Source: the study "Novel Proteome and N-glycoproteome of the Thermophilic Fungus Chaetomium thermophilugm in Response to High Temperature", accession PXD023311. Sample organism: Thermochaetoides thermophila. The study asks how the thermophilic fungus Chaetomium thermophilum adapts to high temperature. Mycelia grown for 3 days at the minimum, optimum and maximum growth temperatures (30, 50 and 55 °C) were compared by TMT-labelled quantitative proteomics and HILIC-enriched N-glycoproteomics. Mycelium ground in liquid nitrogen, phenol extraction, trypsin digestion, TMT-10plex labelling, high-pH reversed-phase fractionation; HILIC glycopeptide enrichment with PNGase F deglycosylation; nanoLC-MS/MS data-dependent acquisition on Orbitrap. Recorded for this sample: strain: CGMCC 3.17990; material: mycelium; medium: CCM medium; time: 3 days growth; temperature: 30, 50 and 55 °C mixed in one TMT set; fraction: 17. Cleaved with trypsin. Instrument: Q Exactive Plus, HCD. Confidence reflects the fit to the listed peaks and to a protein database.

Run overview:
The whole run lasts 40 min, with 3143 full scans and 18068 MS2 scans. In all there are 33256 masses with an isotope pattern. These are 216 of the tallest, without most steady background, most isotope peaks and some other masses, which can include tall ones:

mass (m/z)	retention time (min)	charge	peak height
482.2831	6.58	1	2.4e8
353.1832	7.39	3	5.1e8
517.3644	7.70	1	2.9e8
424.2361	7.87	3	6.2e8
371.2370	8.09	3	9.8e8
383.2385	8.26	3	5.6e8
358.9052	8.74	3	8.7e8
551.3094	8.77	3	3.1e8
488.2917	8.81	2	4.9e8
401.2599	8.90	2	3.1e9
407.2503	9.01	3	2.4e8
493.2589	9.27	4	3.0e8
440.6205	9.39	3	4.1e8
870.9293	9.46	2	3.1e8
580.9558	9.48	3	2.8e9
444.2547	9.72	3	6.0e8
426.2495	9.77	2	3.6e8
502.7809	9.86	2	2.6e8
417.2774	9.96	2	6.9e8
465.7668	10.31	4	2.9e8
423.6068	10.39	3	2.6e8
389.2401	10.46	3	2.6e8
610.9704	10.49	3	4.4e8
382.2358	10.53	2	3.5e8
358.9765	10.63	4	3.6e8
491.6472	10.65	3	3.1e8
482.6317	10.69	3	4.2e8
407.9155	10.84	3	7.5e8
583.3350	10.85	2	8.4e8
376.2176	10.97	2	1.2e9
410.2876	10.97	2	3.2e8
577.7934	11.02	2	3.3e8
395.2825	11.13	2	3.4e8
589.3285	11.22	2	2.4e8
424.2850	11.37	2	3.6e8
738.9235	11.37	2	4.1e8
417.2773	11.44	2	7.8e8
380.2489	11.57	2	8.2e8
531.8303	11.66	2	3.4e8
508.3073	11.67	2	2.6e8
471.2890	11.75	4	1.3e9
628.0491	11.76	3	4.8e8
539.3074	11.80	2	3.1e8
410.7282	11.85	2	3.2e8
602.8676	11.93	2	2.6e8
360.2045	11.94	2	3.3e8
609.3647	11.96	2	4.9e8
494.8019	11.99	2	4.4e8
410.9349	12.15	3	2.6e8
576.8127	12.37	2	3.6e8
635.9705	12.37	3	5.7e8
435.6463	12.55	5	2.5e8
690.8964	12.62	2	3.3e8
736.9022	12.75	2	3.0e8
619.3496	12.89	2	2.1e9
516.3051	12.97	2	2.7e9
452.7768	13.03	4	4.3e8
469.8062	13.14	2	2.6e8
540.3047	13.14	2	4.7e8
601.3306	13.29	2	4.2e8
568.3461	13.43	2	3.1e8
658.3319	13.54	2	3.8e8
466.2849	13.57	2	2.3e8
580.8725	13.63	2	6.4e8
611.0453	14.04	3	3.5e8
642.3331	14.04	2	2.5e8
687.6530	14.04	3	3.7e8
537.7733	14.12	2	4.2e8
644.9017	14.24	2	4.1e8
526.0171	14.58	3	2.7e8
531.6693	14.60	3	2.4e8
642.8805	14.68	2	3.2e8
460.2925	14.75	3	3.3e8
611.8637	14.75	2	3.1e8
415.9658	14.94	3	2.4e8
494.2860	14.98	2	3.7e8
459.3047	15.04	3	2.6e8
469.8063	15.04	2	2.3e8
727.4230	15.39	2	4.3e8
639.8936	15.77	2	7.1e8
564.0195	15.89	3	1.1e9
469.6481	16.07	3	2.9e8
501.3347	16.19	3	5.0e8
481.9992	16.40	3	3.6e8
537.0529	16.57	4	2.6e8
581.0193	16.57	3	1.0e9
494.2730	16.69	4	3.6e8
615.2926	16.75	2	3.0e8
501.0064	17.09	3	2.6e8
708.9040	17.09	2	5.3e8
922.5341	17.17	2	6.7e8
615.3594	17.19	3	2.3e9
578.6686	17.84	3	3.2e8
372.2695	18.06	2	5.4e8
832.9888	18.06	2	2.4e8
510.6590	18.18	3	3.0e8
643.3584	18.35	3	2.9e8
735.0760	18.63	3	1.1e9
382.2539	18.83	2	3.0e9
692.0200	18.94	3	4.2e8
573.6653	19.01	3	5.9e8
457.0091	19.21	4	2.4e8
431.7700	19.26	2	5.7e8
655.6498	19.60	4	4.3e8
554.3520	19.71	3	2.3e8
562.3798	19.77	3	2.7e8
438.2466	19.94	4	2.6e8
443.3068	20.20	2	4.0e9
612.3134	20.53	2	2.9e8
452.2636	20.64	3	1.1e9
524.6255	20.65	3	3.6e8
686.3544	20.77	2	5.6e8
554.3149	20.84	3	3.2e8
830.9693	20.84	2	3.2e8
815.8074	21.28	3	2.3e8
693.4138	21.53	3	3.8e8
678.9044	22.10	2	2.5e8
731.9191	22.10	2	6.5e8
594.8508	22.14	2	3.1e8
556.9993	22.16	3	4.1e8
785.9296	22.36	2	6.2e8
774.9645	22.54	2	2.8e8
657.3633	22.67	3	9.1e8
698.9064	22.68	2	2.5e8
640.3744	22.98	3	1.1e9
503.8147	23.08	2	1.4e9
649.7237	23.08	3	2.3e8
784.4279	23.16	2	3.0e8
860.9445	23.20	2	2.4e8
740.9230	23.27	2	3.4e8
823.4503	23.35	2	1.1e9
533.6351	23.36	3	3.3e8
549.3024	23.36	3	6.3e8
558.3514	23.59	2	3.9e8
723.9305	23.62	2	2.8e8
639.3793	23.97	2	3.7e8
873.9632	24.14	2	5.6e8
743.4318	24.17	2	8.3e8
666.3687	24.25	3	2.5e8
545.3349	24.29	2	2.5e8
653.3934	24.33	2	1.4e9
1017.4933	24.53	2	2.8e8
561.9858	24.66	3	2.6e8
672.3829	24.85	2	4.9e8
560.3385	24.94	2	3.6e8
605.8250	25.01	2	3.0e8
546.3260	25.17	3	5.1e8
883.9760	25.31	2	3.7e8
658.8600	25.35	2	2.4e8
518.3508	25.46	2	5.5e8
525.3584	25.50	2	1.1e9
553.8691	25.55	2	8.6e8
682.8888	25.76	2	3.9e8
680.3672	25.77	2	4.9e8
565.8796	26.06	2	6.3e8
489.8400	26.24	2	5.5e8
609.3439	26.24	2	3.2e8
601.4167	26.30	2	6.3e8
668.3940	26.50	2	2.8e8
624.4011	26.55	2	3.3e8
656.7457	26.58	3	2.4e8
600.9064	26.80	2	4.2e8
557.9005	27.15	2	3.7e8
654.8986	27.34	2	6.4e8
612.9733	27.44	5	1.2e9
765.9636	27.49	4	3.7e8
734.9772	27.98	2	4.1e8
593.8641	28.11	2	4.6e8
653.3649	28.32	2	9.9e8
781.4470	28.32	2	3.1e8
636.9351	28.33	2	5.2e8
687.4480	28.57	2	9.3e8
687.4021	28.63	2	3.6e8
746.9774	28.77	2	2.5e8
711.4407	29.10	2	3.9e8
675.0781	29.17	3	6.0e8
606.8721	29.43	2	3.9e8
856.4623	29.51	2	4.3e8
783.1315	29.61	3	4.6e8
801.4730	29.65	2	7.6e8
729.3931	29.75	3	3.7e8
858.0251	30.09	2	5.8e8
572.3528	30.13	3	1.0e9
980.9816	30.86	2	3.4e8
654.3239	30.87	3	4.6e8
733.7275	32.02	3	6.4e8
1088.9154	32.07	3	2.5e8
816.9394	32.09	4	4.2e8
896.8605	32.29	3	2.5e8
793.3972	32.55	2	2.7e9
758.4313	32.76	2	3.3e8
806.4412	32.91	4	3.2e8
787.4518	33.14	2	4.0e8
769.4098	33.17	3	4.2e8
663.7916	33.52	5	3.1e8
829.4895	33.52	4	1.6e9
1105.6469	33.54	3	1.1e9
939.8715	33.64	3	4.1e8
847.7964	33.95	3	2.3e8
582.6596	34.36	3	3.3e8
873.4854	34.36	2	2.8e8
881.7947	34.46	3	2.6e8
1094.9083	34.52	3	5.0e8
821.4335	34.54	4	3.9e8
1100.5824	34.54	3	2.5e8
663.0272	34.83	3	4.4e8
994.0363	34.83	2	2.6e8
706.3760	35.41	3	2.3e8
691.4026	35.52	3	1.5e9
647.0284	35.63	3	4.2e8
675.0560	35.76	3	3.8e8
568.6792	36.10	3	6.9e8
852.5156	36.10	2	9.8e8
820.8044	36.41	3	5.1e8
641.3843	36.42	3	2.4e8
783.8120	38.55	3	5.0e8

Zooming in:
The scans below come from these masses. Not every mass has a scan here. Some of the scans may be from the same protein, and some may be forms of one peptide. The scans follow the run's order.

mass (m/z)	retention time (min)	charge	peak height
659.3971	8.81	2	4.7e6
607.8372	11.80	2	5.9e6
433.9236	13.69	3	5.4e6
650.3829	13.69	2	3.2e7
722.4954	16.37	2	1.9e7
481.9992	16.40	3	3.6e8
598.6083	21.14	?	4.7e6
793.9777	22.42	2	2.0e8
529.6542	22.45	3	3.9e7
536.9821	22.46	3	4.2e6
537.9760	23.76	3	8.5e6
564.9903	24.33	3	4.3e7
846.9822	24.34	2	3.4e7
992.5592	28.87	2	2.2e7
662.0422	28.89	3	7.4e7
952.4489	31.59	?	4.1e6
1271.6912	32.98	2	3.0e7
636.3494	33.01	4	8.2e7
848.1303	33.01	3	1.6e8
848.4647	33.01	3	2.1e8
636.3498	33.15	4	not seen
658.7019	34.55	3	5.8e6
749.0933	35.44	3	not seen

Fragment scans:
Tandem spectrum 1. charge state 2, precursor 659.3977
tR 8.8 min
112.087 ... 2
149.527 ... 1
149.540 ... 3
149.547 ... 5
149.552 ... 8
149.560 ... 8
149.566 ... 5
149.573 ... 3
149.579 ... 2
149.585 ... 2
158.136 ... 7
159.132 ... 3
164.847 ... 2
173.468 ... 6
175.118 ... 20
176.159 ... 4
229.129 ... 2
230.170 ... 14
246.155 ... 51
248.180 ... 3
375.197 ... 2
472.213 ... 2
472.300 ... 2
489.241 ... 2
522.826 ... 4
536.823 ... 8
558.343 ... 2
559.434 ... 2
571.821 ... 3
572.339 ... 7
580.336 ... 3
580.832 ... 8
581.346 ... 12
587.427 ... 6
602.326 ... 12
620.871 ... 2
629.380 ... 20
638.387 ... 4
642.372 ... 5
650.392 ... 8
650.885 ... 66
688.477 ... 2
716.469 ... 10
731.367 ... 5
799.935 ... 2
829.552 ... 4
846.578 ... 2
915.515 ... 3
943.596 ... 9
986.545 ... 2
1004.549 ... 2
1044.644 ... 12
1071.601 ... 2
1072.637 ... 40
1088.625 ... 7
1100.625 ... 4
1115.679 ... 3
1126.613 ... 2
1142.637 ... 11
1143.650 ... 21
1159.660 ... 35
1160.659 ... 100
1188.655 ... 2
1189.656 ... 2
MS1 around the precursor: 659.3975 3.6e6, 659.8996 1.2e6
Fragment matches: no assignments
Candidate: no peptide assigned

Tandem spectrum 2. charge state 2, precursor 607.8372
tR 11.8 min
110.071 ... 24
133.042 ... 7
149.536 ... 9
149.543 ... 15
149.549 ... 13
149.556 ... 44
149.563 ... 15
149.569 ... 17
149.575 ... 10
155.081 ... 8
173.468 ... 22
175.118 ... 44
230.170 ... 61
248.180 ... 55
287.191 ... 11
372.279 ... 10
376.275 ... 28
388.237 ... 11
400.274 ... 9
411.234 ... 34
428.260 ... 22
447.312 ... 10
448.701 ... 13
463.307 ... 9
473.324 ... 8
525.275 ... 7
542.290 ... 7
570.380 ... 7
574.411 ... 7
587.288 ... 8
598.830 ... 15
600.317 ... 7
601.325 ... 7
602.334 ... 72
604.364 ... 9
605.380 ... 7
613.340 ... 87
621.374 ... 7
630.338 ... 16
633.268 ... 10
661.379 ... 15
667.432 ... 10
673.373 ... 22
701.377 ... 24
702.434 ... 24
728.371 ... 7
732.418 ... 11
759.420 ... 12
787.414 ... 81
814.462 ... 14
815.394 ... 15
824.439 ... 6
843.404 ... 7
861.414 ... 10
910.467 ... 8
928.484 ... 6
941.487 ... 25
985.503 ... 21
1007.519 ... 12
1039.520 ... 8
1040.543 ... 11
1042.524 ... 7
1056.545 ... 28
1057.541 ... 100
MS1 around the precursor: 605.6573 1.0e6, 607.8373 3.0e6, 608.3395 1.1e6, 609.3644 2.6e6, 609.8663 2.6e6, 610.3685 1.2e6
Fragment matches:
m/z 175.12: y(1)
m/z 428.26: y(4)
m/z 613.34: y(6)
m/z 728.37: y(7)
m/z 815.39: y(8)
m/z 928.48: y(9)
m/z 287.19: b(1)
m/z 400.27: b(2)
m/z 602.33: b(4)
m/z 673.37: b(5)
m/z 787.41: b(6)
m/z 941.49: b(8)
m/z 411.23: y(4)-NH3
m/z 525.28: y(5)-NH3
m/z 910.47: y(9)-H2O
m/z 372.28: a(2)
m/z 759.42: a(6)
m/z 598.83: p-H2O++
m/z 230.17: cleaved tag
Candidate: [TMT6plex]-GLSDANPGVR
Match probability: 99%
From: TOG domain-containing protein (CTHT_0033610, G0S5U1, Chaetomium thermophilum)

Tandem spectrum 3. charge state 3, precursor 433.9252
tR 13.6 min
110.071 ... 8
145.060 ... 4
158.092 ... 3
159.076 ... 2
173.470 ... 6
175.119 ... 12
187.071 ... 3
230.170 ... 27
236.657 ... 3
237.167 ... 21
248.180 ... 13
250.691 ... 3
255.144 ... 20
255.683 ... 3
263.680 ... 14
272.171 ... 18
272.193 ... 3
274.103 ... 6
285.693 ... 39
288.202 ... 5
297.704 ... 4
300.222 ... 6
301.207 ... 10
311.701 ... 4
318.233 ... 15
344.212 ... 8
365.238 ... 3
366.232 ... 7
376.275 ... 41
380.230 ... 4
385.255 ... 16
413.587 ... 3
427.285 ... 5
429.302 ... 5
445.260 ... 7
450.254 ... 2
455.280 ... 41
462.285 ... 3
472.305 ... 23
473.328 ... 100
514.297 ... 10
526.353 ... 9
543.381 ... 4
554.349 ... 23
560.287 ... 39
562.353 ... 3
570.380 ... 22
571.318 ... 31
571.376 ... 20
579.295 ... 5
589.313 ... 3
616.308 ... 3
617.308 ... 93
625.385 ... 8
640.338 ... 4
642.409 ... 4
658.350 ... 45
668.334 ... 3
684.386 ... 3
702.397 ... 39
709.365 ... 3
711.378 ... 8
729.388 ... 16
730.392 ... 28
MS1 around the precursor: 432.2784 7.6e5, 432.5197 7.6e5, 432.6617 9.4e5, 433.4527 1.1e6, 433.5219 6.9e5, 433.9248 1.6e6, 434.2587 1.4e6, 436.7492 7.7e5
Fragment matches:
m/z 376.28: y(1)
m/z 473.33: y(2)
m/z 237.17: y(2)++
m/z 570.38: y(3)
m/z 285.69: y(3)++
m/z 344.21: b(1)
m/z 445.26: b(2)
m/z 560.29: b(3)
m/z 617.31: b(4)
m/z 730.39: b(5)
m/z 589.31: a(4)
m/z 702.40: a(5)
m/z 274.10: internal-TDG
m/z 230.17: cleaved tag
Candidate: [TMT6plex]-NTDGLPPK[TMT6plex]
Match probability: 99%
From: Hyaluronan/mRNA-binding protein domain-containing protein (CTHT_0022330, G0S428, Chaetomium thermophilum)

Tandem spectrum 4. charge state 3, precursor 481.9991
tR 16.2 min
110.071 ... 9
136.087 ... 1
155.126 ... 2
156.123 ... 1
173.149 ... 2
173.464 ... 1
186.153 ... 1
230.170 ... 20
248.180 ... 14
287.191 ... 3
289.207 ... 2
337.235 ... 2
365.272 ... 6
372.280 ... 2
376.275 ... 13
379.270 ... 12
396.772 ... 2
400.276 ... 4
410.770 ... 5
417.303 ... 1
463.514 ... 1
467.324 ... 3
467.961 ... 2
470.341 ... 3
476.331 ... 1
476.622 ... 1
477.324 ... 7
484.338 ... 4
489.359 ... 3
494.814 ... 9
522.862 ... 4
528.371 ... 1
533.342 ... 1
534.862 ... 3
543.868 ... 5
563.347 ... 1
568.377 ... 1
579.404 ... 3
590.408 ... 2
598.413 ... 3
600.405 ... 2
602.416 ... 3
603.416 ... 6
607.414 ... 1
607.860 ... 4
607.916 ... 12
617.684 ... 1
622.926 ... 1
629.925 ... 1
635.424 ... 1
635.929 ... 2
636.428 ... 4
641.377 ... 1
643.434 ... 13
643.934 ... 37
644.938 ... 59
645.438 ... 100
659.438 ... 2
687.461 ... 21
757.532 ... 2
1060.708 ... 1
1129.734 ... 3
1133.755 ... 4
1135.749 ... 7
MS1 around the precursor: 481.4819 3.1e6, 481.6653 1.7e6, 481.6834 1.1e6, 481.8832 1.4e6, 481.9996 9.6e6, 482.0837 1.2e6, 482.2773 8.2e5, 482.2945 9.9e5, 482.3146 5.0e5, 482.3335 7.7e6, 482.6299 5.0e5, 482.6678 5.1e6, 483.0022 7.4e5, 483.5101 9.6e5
Fragment matches:
m/z 376.28: y(1)
m/z 477.32: y(2)
m/z 590.41: y(3)
m/z 687.46: y(4)
m/z 522.86: y(5)++
m/z 579.40: y(6)++
m/z 287.19: b(1)
m/z 400.28: b(2)
m/z 757.53: b(3)
m/z 379.27: b(3)++
m/z 484.34: b(5)++
m/z 534.86: b(6)++
m/z 372.28: a(2)
m/z 230.17: cleaved tag
Candidate: [TMT6plex]-GLK[TMT6plex]PLTK[TMT6plex]
Match probability: 99%
From: Hyaluronan/mRNA-binding protein domain-containing protein (CTHT_0022330, G0S428, Chaetomium thermophilum)

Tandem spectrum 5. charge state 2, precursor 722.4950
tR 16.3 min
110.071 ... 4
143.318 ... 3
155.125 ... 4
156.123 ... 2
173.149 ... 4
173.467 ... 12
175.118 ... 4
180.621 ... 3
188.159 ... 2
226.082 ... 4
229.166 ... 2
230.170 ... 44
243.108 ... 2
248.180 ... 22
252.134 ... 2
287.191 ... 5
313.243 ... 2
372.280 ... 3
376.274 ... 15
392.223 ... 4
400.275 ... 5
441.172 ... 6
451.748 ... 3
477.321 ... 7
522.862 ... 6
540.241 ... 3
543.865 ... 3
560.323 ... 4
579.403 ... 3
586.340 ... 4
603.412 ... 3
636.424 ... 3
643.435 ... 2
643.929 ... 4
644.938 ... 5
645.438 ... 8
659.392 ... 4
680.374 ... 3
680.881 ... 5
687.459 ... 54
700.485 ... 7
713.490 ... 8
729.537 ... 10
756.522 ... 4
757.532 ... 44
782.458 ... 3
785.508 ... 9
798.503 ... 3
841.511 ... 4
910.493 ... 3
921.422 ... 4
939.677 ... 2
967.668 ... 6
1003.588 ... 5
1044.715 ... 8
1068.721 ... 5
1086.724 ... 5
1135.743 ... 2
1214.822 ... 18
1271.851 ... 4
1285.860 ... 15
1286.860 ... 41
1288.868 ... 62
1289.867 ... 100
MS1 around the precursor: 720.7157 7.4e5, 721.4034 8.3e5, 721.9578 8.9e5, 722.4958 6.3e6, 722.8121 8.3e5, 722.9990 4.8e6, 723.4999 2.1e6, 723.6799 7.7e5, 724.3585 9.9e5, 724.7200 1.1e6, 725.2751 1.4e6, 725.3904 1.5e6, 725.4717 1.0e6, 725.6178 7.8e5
Same neutral mass as scan 4, at another charge and at about the same time. Recurring here: that scan's b(1), b(2), b(3), y(1), y(2), y(4), y(5)++ and y(6)++.
Fragment matches:
m/z 376.27: y(1)
m/z 477.32: y(2)
m/z 687.46: y(4)
m/z 1044.72: y(5)
m/z 522.86: y(5)++
m/z 579.40: y(6)++
m/z 287.19: b(1)
m/z 400.28: b(2)
m/z 757.53: b(3)
m/z 967.67: b(5)
m/z 1068.72: b(6)
m/z 372.28: a(2)
m/z 729.54: a(3)
m/z 939.68: a(5)
m/z 713.49: p-H2O++
m/z 230.17: cleaved tag
Candidate: [TMT6plex]-GLK[TMT6plex]PLTK[TMT6plex]
Match probability: 95%
From: Hyaluronan/mRNA-binding protein domain-containing protein (CTHT_0022330, G0S428, Chaetomium thermophilum)

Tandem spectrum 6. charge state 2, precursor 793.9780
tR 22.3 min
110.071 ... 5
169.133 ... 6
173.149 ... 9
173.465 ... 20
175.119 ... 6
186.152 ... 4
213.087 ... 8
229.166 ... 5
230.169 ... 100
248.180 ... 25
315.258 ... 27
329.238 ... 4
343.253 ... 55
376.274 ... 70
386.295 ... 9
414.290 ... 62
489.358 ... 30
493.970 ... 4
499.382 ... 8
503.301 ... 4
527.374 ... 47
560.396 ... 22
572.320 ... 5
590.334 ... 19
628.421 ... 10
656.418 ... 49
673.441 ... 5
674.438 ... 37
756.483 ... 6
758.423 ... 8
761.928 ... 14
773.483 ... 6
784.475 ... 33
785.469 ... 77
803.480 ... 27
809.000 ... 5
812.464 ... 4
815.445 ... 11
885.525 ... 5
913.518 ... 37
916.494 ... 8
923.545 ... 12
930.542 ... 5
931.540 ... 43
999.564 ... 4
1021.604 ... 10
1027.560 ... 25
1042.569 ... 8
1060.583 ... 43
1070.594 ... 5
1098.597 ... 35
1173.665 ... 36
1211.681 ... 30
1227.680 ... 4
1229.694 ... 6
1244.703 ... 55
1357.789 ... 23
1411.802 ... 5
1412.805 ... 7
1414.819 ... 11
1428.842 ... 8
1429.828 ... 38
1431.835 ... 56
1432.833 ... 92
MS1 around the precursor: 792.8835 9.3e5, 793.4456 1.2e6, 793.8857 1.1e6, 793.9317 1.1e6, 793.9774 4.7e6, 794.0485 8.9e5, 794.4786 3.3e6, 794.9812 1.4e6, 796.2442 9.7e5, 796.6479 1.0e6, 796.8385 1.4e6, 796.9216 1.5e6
Fragment matches:
m/z 376.27: y(1)
m/z 489.36: y(2)
m/z 560.40: y(3)
m/z 674.44: y(4)
m/z 803.48: y(5)
m/z 931.54: y(6)
m/z 1060.58: y(7)
m/z 1173.67: y(8)
m/z 1244.70: y(9)
m/z 343.25: b(1)
m/z 414.29: b(2)
m/z 527.37: b(3)
m/z 656.42: b(4)
m/z 784.48: b(5)
m/z 913.52: b(6)
m/z 1027.56: b(7)
m/z 1098.60: b(8)
m/z 1211.68: b(9)
m/z 1042.57: y(7)-H2O
m/z 1227.68: y(9)-NH3
m/z 315.26: a(1)
m/z 386.30: a(2)
m/z 499.38: a(3)
m/z 628.42: a(4)
m/z 756.48: a(5)
m/z 885.53: a(6)
m/z 999.56: a(7)
m/z 785.47: p-NH3++
m/z 230.17: cleaved tag
Candidate: [TMT6plex]-LALEQENALK[TMT6plex]
Match probability: 99%
From: Hyaluronan/mRNA-binding protein domain-containing protein (CTHT_0022330, G0S428, Chaetomium thermophilum)

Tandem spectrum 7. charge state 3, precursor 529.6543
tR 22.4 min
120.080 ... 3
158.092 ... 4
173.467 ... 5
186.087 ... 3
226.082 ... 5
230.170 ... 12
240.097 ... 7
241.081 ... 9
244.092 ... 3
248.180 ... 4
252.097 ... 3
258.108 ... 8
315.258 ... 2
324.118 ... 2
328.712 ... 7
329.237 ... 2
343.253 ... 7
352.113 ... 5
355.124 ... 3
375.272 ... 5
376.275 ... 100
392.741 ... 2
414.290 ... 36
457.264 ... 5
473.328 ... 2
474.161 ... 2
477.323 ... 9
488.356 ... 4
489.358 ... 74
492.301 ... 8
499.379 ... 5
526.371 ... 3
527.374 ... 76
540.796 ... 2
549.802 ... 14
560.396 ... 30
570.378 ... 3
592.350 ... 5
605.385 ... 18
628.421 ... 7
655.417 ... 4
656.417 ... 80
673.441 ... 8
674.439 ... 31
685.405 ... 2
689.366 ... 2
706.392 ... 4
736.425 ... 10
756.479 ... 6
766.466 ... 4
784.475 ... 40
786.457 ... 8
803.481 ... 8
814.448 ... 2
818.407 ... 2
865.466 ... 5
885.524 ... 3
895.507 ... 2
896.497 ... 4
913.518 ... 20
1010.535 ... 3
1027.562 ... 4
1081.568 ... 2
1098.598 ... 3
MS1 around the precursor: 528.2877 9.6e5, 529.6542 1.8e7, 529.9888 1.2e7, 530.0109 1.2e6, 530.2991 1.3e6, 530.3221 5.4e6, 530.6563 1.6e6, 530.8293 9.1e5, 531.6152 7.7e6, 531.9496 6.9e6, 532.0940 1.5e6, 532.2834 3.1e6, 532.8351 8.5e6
The same neutral mass as scan 6, at another charge and at about the same time. The peaks in common include that scan's b(6), b(7), b(8), y(1), y(2), y(3), y(4) and y(5).
Fragment matches:
m/z 376.28: y(1)
m/z 489.36: y(2)
m/z 560.40: y(3)
m/z 674.44: y(4)
m/z 803.48: y(5)
m/z 343.25: b(1)
m/z 414.29: b(2)
m/z 527.37: b(3)
m/z 656.42: b(4)
m/z 784.48: b(5)
m/z 913.52: b(6)
m/z 1027.56: b(7)
m/z 1098.60: b(8)
m/z 786.46: y(5)-NH3
m/z 457.26: y(6)-H2O++
m/z 766.47: b(5)-H2O
m/z 895.51: b(6)-H2O
m/z 896.50: b(6)-NH3
m/z 1010.54: b(7)-NH3
m/z 1081.57: b(8)-NH3
m/z 315.26: a(1)
m/z 499.38: a(3)
m/z 628.42: a(4)
m/z 756.48: a(5)
m/z 885.52: a(6)
m/z 158.09: internal-NA-CO
m/z 186.09: internal-NA
m/z 226.08: internal-EN-H2O
m/z 240.10: internal-EQ-H2O
m/z 244.09: internal-EN
m/z 258.11: internal-EQ
m/z 230.17: cleaved tag
Candidate: [TMT6plex]-LALEQENALK[TMT6plex]
Match probability: 99%
From: Hyaluronan/mRNA-binding protein domain-containing protein (CTHT_0022330, G0S428, Chaetomium thermophilum)

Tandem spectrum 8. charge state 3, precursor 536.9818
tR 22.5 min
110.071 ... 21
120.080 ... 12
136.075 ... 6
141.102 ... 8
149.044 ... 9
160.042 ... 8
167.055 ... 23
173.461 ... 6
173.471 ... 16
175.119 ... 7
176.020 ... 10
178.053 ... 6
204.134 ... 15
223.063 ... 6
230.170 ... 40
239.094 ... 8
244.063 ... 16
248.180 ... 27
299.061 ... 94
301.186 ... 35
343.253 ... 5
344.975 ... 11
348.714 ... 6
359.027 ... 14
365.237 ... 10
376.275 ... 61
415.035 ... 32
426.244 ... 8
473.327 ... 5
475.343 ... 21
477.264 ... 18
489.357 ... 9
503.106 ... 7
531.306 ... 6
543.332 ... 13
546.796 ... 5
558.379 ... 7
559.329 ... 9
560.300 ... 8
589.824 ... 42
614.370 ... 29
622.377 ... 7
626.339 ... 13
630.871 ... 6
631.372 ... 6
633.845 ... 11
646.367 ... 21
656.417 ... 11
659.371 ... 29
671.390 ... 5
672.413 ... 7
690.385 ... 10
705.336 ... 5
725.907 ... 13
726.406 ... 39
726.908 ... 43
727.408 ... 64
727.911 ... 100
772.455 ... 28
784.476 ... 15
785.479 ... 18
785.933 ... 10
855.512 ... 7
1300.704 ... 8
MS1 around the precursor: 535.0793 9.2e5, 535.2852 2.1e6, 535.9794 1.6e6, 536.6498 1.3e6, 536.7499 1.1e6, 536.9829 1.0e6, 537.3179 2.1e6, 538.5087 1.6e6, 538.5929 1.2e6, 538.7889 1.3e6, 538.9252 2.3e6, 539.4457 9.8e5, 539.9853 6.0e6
Fragment matches:
m/z 376.28: y(1)
m/z 489.36: y(2)
m/z 477.26: y(6)++
m/z 633.85: y(9)++
m/z 343.25: b(1)
m/z 656.42: b(4)
m/z 784.48: b(5)
m/z 531.31: p-NH3+++
m/z 230.17: cleaved tag
Candidate: [TMT6plex]-LALEQENALK[TMT6plex] plus a sodium ion in place of a proton (+21.982 Da), site not determined
Match probability: 45%
From: Hyaluronan/mRNA-binding protein domain-containing protein (CTHT_0022330, G0S428, Chaetomium thermophilum), if the peptide is right

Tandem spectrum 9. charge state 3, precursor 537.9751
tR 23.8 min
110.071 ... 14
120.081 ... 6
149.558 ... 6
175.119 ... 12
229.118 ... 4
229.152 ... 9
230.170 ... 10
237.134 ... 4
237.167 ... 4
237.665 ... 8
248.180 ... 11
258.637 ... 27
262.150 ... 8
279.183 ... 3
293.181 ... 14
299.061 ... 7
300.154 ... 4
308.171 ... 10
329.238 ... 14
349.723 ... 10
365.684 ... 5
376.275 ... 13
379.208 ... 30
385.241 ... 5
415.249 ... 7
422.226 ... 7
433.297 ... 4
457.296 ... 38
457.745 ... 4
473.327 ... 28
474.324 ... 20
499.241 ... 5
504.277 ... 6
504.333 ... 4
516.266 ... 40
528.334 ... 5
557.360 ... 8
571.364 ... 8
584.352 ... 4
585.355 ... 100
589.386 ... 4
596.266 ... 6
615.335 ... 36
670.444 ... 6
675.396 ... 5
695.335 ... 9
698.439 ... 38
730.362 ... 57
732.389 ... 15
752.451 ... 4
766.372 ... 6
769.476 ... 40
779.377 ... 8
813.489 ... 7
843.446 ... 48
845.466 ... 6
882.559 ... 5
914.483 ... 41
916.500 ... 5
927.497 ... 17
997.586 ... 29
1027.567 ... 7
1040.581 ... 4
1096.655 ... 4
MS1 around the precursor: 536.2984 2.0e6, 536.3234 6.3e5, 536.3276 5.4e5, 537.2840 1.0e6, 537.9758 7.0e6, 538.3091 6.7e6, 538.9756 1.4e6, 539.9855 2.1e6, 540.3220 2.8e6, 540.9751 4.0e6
Fragment matches:
m/z 175.12: y(1)
m/z 379.21: y(3)
m/z 516.27: y(4)
m/z 258.64: y(4)++
m/z 615.34: y(5)
m/z 308.17: y(5)++
m/z 730.36: y(6)
m/z 365.68: y(6)++
m/z 843.45: y(7)
m/z 422.23: y(7)++
m/z 914.48: y(8)
m/z 457.75: y(8)++
m/z 1027.57: y(9)
m/z 329.24: b(1)
m/z 457.30: b(2)
m/z 585.36: b(3)
m/z 698.44: b(4)
m/z 769.48: b(5)
m/z 882.56: b(6)
m/z 997.59: b(7)
m/z 1096.66: b(8)
m/z 499.24: y(4)-NH3
m/z 752.45: b(5)-NH3
m/z 557.36: a(3)
m/z 670.44: a(4)
m/z 229.12: internal-LD
m/z 237.13: internal-VH
m/z 300.15: internal-ALD
m/z 110.07: immonium H
m/z 120.08: immonium F
m/z 230.17: cleaved tag
Candidate: [TMT6plex]-VQQLALDVHGFR
Match probability: 99%
From: TOG domain-containing protein (CTHT_0033610, G0S5U1, Chaetomium thermophilum)

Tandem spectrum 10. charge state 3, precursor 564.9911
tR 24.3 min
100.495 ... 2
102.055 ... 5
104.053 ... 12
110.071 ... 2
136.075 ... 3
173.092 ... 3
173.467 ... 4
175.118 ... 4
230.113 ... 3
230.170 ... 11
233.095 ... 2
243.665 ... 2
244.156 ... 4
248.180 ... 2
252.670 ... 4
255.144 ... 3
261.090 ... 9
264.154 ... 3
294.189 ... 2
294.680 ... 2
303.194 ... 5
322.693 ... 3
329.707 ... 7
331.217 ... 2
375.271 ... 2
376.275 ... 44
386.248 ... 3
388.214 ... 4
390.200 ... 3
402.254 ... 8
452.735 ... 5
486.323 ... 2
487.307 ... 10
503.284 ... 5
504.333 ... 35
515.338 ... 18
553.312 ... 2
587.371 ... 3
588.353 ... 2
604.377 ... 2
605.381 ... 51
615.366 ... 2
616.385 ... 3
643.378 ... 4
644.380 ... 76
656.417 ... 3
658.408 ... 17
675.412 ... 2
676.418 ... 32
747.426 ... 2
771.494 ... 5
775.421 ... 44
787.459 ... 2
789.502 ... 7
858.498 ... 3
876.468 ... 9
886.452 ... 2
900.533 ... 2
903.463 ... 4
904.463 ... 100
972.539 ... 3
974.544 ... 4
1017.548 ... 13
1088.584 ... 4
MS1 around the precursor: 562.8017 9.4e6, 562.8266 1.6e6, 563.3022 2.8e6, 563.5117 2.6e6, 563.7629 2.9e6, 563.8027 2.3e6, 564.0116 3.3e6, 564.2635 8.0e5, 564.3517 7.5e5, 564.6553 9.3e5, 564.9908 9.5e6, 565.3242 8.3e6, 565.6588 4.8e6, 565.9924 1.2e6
Fragment matches:
m/z 376.28: y(1)
m/z 504.33: y(2)
m/z 252.67: y(2)++
m/z 605.38: y(3)
m/z 303.19: y(3)++
m/z 676.42: y(4)
m/z 789.50: y(5)
m/z 331.22: b(1)
m/z 402.25: b(2)
m/z 515.34: b(3)
m/z 644.38: b(4)
m/z 775.42: b(5)
m/z 904.46: b(6)
m/z 1017.55: b(7)
m/z 1088.58: b(8)
m/z 486.32: y(2)-H2O
m/z 487.31: y(2)-NH3
m/z 244.16: y(2)-NH3++
m/z 587.37: y(3)-H2O
m/z 588.35: y(3)-NH3
m/z 294.19: y(3)-H2O++
m/z 294.68: y(3)-NH3++
m/z 658.41: y(4)-H2O
m/z 329.71: y(4)-H2O++
m/z 771.49: y(5)-H2O
m/z 386.25: y(5)-H2O++
m/z 900.53: y(6)-H2O
m/z 886.45: b(6)-H2O
m/z 616.39: a(4)
m/z 747.43: a(5)
m/z 876.47: a(6)
m/z 173.09: internal-AT
m/z 230.11: internal-TQ
m/z 233.10: internal-EM-CO
m/z 261.09: internal-EM
m/z 102.06: immonium E
m/z 104.05: immonium M
m/z 230.17: cleaved tag
Candidate: [TMT6plex]-TAIEMELATQK[TMT6plex]
Match probability: 99%
From: H/ACA ribonucleoprotein complex subunit NOP10 (CTHT_0027550, G0S761, Chaetomium thermophilum)

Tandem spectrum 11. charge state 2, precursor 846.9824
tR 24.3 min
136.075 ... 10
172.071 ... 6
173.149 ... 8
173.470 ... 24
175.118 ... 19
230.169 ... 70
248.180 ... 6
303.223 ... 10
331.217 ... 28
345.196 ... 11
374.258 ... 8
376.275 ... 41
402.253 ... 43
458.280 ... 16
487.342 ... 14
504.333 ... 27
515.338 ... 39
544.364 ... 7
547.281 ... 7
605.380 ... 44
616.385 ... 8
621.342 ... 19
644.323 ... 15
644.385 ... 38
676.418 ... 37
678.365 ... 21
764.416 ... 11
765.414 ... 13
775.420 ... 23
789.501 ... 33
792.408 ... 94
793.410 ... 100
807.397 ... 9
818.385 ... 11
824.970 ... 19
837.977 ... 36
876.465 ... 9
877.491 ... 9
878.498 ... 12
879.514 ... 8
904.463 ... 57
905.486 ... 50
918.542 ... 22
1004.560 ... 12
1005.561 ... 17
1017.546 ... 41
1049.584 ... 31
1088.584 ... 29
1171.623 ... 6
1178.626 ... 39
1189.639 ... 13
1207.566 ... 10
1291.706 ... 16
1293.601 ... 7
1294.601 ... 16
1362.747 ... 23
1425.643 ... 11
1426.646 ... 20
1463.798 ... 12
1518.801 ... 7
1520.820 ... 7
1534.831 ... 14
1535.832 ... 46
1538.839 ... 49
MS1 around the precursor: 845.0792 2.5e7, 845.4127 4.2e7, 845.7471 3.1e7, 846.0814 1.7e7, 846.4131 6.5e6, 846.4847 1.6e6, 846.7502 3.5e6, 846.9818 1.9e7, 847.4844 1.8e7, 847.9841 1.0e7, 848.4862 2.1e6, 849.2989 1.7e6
The same neutral mass as scan 10, at another charge and at about the same time. Shared peaks include scan 10's b(6), b(7), b(8), y(1), y(2), y(3), y(4) and y(5).
Fragment matches:
m/z 376.28: y(1)
m/z 504.33: y(2)
m/z 605.38: y(3)
m/z 676.42: y(4)
m/z 789.50: y(5)
m/z 918.54: y(6)
m/z 1049.58: y(7)
m/z 1178.63: y(8)
m/z 1291.71: y(9)
m/z 1362.75: y(10)
m/z 331.22: b(1)
m/z 402.25: b(2)
m/z 515.34: b(3)
m/z 644.39: b(4)
m/z 775.42: b(5)
m/z 904.46: b(6)
m/z 1017.55: b(7)
m/z 1088.58: b(8)
m/z 1189.64: b(9)
m/z 1171.62: b(9)-H2O
m/z 303.22: a(1)
m/z 374.26: a(2)
m/z 487.34: a(3)
m/z 616.39: a(4)
m/z 876.47: a(6)
m/z 837.98: p-H2O++
m/z 230.17: cleaved tag
Candidate: [TMT6plex]-TAIEMELATQK[TMT6plex]
Match probability: 99%
From: H/ACA ribonucleoprotein complex subunit NOP10 (CTHT_0027550, G0S761, Chaetomium thermophilum)

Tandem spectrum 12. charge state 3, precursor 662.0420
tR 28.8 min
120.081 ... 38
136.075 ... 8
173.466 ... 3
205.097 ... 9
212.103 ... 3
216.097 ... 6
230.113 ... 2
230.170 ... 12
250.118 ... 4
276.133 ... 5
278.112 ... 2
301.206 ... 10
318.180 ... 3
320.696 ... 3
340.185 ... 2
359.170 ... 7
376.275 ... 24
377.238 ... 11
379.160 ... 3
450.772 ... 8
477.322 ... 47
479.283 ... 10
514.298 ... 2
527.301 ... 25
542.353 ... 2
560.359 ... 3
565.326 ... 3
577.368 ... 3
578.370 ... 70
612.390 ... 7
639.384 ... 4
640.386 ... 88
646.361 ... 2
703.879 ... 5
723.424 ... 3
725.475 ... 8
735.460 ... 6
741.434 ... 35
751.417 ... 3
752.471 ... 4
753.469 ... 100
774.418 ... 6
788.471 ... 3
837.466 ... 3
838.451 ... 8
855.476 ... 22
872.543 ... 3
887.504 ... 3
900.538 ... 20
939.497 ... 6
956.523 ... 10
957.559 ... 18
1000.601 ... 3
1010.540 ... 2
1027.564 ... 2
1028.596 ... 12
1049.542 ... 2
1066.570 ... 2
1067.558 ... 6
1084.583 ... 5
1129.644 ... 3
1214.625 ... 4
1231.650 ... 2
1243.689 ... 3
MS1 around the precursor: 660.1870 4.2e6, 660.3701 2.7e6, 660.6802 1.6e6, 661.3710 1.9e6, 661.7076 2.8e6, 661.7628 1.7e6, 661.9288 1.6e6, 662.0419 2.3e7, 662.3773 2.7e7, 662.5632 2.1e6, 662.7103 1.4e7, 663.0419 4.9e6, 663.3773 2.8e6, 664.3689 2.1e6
Fragment matches:
m/z 376.28: y(1)
m/z 477.32: y(2)
m/z 578.37: y(3)
m/z 741.43: y(4)
m/z 855.48: y(5)
m/z 956.52: y(6)
m/z 1027.56: y(7)
m/z 1084.58: y(8)
m/z 1231.65: y(9)
m/z 301.21: b(1)
m/z 527.30: b(3)
m/z 640.39: b(4)
m/z 753.47: b(5)
m/z 900.54: b(6)
m/z 957.56: b(7)
m/z 1028.60: b(8)
m/z 1129.64: b(9)
m/z 1243.69: b(10)
m/z 560.36: y(3)-H2O
m/z 723.42: y(4)-H2O
m/z 837.47: y(5)-H2O
m/z 838.45: y(5)-NH3
m/z 939.50: y(6)-NH3
m/z 1010.54: y(7)-NH3
m/z 1066.57: y(8)-H2O
m/z 1067.56: y(8)-NH3
m/z 1214.63: y(9)-NH3
m/z 735.46: b(5)-H2O
m/z 612.39: a(4)
m/z 725.48: a(5)
m/z 872.54: a(6)
m/z 1000.60: a(8)
m/z 205.10: internal-FG
m/z 212.10: internal-GAT-H2O
m/z 216.10: internal-TN
m/z 230.11: internal-GAT
m/z 250.12: internal-NY-CO
m/z 276.13: internal-FGA
m/z 278.11: internal-NY
m/z 318.18: internal-IFG
m/z 340.19: internal-PEL
m/z 379.16: internal-TNY
m/z 120.08: immonium F
m/z 136.08: immonium Y
m/z 230.17: cleaved tag
Candidate: [TMT6plex]-APELIFGATNYTTK[TMT6plex]
Match probability: 99%
From: Glycogen synthase kinase 3-like protein (CTHT_0061960, G0SE04, Chaetomium thermophilum)

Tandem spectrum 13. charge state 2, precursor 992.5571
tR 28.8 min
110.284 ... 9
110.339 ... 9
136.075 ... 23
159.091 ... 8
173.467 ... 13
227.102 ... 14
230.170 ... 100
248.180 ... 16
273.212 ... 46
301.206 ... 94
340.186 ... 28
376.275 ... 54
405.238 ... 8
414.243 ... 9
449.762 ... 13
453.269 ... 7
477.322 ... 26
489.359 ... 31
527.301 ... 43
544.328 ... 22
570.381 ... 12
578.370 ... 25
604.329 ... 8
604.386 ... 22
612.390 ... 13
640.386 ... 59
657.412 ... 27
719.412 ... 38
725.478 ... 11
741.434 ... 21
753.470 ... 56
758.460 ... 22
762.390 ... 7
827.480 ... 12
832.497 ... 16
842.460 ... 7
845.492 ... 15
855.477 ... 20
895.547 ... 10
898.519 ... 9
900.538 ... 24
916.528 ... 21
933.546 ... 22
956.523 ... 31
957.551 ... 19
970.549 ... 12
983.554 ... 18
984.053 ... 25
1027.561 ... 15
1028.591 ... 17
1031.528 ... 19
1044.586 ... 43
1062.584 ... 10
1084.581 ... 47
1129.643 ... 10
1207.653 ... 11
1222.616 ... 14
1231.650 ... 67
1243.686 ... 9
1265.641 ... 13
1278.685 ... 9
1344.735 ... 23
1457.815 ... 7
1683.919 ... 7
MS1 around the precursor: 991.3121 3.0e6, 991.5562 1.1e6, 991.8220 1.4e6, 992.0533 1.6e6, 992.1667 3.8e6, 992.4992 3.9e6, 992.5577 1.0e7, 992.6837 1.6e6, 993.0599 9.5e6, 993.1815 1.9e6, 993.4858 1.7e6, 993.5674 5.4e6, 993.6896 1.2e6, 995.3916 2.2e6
The same neutral mass as scan 12, in a different charge state and at about the same time. Shared peaks include that scan's y(2), y(3), y(4), y(5), y(6), y(7), y(8) and y(9).
Fragment matches:
m/z 376.28: y(1)
m/z 477.32: y(2)
m/z 578.37: y(3)
m/z 741.43: y(4)
m/z 855.48: y(5)
m/z 956.52: y(6)
m/z 1027.56: y(7)
m/z 1084.58: y(8)
m/z 1231.65: y(9)
m/z 1344.74: y(10)
m/z 1457.82: y(11)
m/z 1683.92: y(13)
m/z 842.46: y(13)++
m/z 301.21: b(1)
m/z 527.30: b(3)
m/z 640.39: b(4)
m/z 753.47: b(5)
m/z 900.54: b(6)
m/z 957.55: b(7)
m/z 1028.59: b(8)
m/z 1129.64: b(9)
m/z 1243.69: b(10)
m/z 273.21: a(1)
m/z 612.39: a(4)
m/z 725.48: a(5)
m/z 983.55: p-H2O++
m/z 984.05: p-NH3++
m/z 227.10: internal-PE
m/z 340.19: internal-PEL
m/z 453.27: internal-PELI
m/z 136.08: immonium Y
m/z 230.17: cleaved tag
Candidate: [TMT6plex]-APELIFGATNYTTK[TMT6plex]
Match probability: 99%
From: Glycogen synthase kinase 3-like protein (CTHT_0061960, G0SE04, Chaetomium thermophilum)

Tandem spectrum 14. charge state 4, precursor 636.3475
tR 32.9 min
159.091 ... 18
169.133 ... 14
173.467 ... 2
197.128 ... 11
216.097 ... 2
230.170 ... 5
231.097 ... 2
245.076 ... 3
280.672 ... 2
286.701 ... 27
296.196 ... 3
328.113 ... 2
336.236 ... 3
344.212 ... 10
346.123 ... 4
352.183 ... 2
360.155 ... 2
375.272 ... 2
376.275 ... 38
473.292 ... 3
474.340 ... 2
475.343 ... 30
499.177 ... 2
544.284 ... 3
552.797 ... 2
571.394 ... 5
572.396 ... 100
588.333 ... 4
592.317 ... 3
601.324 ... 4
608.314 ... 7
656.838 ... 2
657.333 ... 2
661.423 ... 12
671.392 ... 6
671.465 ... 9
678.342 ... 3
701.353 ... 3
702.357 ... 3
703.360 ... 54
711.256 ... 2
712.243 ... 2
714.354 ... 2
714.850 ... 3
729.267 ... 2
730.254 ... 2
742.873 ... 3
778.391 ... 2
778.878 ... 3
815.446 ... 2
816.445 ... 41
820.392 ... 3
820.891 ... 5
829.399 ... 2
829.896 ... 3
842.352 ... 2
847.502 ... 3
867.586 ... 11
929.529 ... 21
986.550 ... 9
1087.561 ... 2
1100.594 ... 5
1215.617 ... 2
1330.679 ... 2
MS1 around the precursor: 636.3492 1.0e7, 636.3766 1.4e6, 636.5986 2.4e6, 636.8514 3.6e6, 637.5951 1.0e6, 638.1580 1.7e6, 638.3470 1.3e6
Fragment matches:
m/z 376.28: y(1)
m/z 475.34: y(2)
m/z 572.40: y(3)
m/z 286.70: y(3)++
m/z 671.47: y(4)
m/z 336.24: y(4)++
m/z 867.59: y(6)
m/z 344.21: b(1)
m/z 588.33: b(3)
m/z 703.36: b(4)
m/z 816.45: b(5)
m/z 929.53: b(6)
m/z 986.55: b(7)
m/z 1100.59: b(8)
m/z 1330.68: b(10)
m/z 169.13: internal-PV-CO
m/z 197.13: internal-PV
m/z 216.10: internal-NT
m/z 231.10: internal-TE
m/z 245.08: internal-ED
m/z 296.20: internal-PVV
m/z 328.11: internal-TED-H2O
m/z 346.12: internal-TED
m/z 360.16: internal-PFD
m/z 230.17: cleaved tag
Candidate: [TMT6plex]-NPFDILGNTEDETPVVPVK[TMT6plex]
Match probability: 99%
From: Hyaluronan/mRNA-binding protein domain-containing protein (CTHT_0022330, G0S428, Chaetomium thermophilum)

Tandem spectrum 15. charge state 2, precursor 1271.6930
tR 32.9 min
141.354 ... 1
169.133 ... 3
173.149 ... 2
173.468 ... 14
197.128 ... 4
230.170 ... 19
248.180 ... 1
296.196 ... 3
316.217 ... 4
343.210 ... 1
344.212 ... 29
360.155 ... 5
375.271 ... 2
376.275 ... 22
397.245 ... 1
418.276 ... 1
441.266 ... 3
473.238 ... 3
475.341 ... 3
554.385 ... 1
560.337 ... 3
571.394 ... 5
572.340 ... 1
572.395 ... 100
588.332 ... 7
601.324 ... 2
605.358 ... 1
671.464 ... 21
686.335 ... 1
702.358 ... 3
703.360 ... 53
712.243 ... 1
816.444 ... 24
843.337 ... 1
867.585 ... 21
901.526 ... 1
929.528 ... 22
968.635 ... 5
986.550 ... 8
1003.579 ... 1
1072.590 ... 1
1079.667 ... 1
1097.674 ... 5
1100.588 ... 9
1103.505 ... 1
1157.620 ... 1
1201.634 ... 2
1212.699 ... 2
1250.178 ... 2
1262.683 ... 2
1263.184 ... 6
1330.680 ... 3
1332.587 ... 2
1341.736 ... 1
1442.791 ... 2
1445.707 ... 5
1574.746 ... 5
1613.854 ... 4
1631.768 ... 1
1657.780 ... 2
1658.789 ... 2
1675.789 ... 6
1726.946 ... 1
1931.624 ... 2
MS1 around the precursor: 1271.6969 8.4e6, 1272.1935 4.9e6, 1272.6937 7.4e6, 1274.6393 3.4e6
The same neutral mass as scan 14, at another charge and at about the same time. The peaks in common include scan 14's b(7), b(8), b(10), y(1), y(2), y(3), y(4) and y(6).
Fragment matches:
m/z 376.28: y(1)
m/z 475.34: y(2)
m/z 572.40: y(3)
m/z 671.46: y(4)
m/z 867.59: y(6)
m/z 968.64: y(7)
m/z 1097.67: y(8)
m/z 1212.70: y(9)
m/z 1341.74: y(10)
m/z 1442.79: y(11)
m/z 1613.85: y(13)
m/z 1726.95: y(14)
m/z 344.21: b(1)
m/z 441.27: b(2)
m/z 588.33: b(3)
m/z 703.36: b(4)
m/z 816.44: b(5)
m/z 929.53: b(6)
m/z 986.55: b(7)
m/z 1100.59: b(8)
m/z 1201.63: b(9)
m/z 1330.68: b(10)
m/z 1445.71: b(11)
m/z 1574.75: b(12)
m/z 1675.79: b(13)
m/z 554.39: y(3)-H2O
m/z 1079.67: y(8)-H2O
m/z 686.34: b(4)-NH3
m/z 1657.78: b(13)-H2O
m/z 316.22: a(1)
m/z 560.34: a(3)
m/z 901.53: a(6)
m/z 1072.59: a(8)
m/z 1262.68: p-H2O++
m/z 1263.18: p-NH3++
m/z 169.13: internal-PV-CO
m/z 197.13: internal-PV
m/z 296.20: internal-PVV
m/z 360.16: internal-PFD
m/z 397.25: internal-TPVV
m/z 473.24: internal-PFDI
m/z 230.17: cleaved tag
m/z 1658.79: b(13)-H2O 13C
Candidate: [TMT6plex]-NPFDILGNTEDETPVVPVK[TMT6plex]
Match probability: 99%
From: Hyaluronan/mRNA-binding protein domain-containing protein (CTHT_0022330, G0S428, Chaetomium thermophilum)

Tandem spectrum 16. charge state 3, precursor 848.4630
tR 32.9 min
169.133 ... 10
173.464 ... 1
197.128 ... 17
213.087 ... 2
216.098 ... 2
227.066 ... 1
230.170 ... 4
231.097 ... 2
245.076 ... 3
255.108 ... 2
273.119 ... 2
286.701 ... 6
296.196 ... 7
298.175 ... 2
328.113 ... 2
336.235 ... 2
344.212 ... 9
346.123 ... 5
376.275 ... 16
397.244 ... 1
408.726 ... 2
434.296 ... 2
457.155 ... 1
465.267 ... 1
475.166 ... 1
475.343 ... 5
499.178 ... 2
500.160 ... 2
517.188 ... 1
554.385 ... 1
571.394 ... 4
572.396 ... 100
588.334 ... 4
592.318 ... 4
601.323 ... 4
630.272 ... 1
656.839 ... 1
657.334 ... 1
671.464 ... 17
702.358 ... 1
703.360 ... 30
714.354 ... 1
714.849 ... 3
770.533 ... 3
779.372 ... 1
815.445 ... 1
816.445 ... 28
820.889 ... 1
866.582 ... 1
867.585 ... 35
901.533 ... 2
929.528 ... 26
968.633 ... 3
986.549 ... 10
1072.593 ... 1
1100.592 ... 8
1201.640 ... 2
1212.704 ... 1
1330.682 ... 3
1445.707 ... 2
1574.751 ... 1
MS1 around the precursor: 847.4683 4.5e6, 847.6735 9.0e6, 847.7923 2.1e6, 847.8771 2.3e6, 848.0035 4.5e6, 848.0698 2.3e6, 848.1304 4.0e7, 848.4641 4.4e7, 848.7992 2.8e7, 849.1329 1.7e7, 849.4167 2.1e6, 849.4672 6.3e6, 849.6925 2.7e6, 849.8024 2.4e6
Fragment matches:
m/z 376.28: y(1)
m/z 475.34: y(2)
m/z 572.40: y(3)
m/z 286.70: y(3)++
m/z 671.46: y(4)
m/z 336.24: y(4)++
m/z 770.53: y(5)
m/z 867.59: y(6)
m/z 434.30: y(6)++
m/z 968.63: y(7)
m/z 1212.70: y(9)
m/z 344.21: b(1)
m/z 588.33: b(3)
m/z 703.36: b(4)
m/z 816.45: b(5)
m/z 929.53: b(6)
m/z 986.55: b(7)
m/z 1100.59: b(8)
m/z 1201.64: b(9)
m/z 1330.68: b(10)
m/z 1445.71: b(11)
m/z 1574.75: b(12)
m/z 554.39: y(3)-H2O
m/z 901.53: a(6)
m/z 1072.59: a(8)
m/z 169.13: internal-PV-CO
m/z 197.13: internal-PV
m/z 213.09: internal-TE-H2O
m/z 216.10: internal-NT
m/z 227.07: internal-ED-H2O
m/z 231.10: internal-TE
m/z 245.08: internal-ED
m/z 255.11: internal-GNT-H2O
m/z 273.12: internal-GNT
m/z 296.20: internal-PVV
m/z 298.18: internal-TPV
m/z 328.11: internal-TED-H2O
m/z 346.12: internal-TED
m/z 397.24: internal-TPVV
m/z 475.17: internal-TEDE
m/z 230.17: cleaved tag
Candidate: [TMT6plex]-NPFDILGNTEDETPVVPVK[TMT6plex] isolated at M+1
Match probability: 99%
From: Hyaluronan/mRNA-binding protein domain-containing protein (CTHT_0022330, G0S428, Chaetomium thermophilum)

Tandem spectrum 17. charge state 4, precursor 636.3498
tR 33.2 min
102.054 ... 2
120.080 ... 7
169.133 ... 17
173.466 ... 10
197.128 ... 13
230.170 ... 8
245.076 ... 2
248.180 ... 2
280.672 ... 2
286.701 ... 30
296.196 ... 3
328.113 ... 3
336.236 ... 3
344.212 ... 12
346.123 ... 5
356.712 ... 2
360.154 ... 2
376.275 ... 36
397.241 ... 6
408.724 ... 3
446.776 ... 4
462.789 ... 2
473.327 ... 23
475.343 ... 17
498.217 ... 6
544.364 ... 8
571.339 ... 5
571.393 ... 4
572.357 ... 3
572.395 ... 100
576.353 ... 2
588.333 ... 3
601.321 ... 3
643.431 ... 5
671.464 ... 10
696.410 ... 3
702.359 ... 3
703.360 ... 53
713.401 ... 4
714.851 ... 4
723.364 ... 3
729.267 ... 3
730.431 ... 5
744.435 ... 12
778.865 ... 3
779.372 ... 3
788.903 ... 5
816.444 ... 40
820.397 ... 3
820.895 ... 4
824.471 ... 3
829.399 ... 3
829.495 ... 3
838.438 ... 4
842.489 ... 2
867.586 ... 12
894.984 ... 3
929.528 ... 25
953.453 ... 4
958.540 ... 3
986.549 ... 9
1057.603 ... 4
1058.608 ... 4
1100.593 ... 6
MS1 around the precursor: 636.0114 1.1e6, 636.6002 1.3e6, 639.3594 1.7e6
Same neutral mass as scan 15, in a different charge state and at about the same time. The peaks in common include that scan's b(6), b(7), b(8), y(1), y(2), y(3), y(4) and y(6).
Fragment matches:
m/z 376.28: y(1)
m/z 475.34: y(2)
m/z 572.40: y(3)
m/z 286.70: y(3)++
m/z 671.46: y(4)
m/z 336.24: y(4)++
m/z 867.59: y(6)
m/z 344.21: b(1)
m/z 588.33: b(3)
m/z 703.36: b(4)
m/z 816.44: b(5)
m/z 929.53: b(6)
m/z 986.55: b(7)
m/z 1100.59: b(8)
m/z 169.13: internal-PV-CO
m/z 197.13: internal-PV
m/z 245.08: internal-ED
m/z 296.20: internal-PVV
m/z 328.11: internal-TED-H2O
m/z 346.12: internal-TED
m/z 360.15: internal-PFD
m/z 397.24: internal-TPVV
m/z 102.05: immonium E
m/z 120.08: immonium F
m/z 230.17: cleaved tag
Candidate: [TMT6plex]-NPFDILGNTEDETPVVPVK[TMT6plex]
Match probability: 99%
From: Hyaluronan/mRNA-binding protein domain-containing protein (CTHT_0022330, G0S428, Chaetomium thermophilum)

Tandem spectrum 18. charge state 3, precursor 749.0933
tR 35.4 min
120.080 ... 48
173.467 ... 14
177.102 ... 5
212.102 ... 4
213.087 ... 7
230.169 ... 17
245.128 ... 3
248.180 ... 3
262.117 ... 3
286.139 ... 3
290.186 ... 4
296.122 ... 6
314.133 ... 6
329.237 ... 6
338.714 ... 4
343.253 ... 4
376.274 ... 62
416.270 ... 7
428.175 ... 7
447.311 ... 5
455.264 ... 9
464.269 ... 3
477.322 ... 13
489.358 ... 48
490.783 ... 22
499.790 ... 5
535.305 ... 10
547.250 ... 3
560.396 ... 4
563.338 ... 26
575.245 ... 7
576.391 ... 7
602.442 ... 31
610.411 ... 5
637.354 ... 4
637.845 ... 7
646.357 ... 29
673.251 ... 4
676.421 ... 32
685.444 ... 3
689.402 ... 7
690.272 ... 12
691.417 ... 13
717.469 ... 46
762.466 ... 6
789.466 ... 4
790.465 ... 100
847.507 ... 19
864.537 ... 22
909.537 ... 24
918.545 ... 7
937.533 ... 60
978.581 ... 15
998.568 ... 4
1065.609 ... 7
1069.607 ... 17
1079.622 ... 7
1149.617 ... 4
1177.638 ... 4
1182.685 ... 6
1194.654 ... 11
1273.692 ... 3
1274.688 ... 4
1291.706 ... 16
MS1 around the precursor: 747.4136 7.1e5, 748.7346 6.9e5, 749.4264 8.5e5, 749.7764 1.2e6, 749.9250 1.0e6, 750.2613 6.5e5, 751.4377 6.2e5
Fragment matches: no assignments
Candidate: no peptide assigned

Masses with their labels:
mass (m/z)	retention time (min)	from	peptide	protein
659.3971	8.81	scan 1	unassigned	-
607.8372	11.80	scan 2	[TMT6plex]-GLSDANPGVR	TOG domain-containing protein (G0S5U1)
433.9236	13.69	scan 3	[TMT6plex]-NTDGLPPK[TMT6plex]	Hyaluronan/mRNA-binding protein domain-containing protein (G0S428)
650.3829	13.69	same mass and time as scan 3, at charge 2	[TMT6plex]-NTDGLPPK[TMT6plex]	Hyaluronan/mRNA-binding protein domain-containing protein (G0S428)
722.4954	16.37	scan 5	[TMT6plex]-GLK[TMT6plex]PLTK[TMT6plex]	Hyaluronan/mRNA-binding protein domain-containing protein (G0S428)
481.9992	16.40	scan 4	[TMT6plex]-GLK[TMT6plex]PLTK[TMT6plex]	Hyaluronan/mRNA-binding protein domain-containing protein (G0S428)
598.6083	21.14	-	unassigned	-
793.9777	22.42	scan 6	[TMT6plex]-LALEQENALK[TMT6plex]	Hyaluronan/mRNA-binding protein domain-containing protein (G0S428)
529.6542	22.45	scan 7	[TMT6plex]-LALEQENALK[TMT6plex]	Hyaluronan/mRNA-binding protein domain-containing protein (G0S428)
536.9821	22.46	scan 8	[TMT6plex]-LALEQENALK[TMT6plex] plus a sodium ion in place of a proton (+21.982 Da), site not determined (only a guess)	Hyaluronan/mRNA-binding protein domain-containing protein (G0S428), if the peptide is right
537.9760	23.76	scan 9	[TMT6plex]-VQQLALDVHGFR	TOG domain-containing protein (G0S5U1)
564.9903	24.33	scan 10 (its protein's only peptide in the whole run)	[TMT6plex]-TAIEMELATQK[TMT6plex]	H/ACA ribonucleoprotein complex subunit NOP10 (G0S761) (rests on one peptide)
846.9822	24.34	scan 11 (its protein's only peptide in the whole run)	[TMT6plex]-TAIEMELATQK[TMT6plex]	H/ACA ribonucleoprotein complex subunit NOP10 (G0S761) (rests on one peptide)
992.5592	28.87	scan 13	[TMT6plex]-APELIFGATNYTTK[TMT6plex]	Glycogen synthase kinase 3-like protein (G0SE04)
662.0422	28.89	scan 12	[TMT6plex]-APELIFGATNYTTK[TMT6plex]	Glycogen synthase kinase 3-like protein (G0SE04)
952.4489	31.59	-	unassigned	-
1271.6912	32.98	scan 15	[TMT6plex]-NPFDILGNTEDETPVVPVK[TMT6plex]	Hyaluronan/mRNA-binding protein domain-containing protein (G0S428)
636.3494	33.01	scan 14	[TMT6plex]-NPFDILGNTEDETPVVPVK[TMT6plex]	Hyaluronan/mRNA-binding protein domain-containing protein (G0S428)
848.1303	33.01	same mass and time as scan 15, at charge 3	[TMT6plex]-NPFDILGNTEDETPVVPVK[TMT6plex]	Hyaluronan/mRNA-binding protein domain-containing protein (G0S428)
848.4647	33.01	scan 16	[TMT6plex]-NPFDILGNTEDETPVVPVK[TMT6plex] isolated at M+1	Hyaluronan/mRNA-binding protein domain-containing protein (G0S428)
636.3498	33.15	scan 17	[TMT6plex]-NPFDILGNTEDETPVVPVK[TMT6plex]	Hyaluronan/mRNA-binding protein domain-containing protein (G0S428)
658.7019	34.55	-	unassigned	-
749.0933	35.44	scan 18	unassigned	-

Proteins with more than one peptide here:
- Scans 2 and 9: 2 peptides of TOG domain-containing protein (CTHT_0033610, G0S5U1, Chaetomium thermophilum). These scans cover residues 465-474 and 726-737 of its 976 residues.
- Scans 3, 4, 5, 6, 7, 14, 15, 16 and 17: 4 peptides of Hyaluronan/mRNA-binding protein domain-containing protein (CTHT_0022330, G0S428, Chaetomium thermophilum). These scans cover residues 7-25, 38-45, 184-193 and 207-213 of its 302 residues. Scan 8 may belong here too.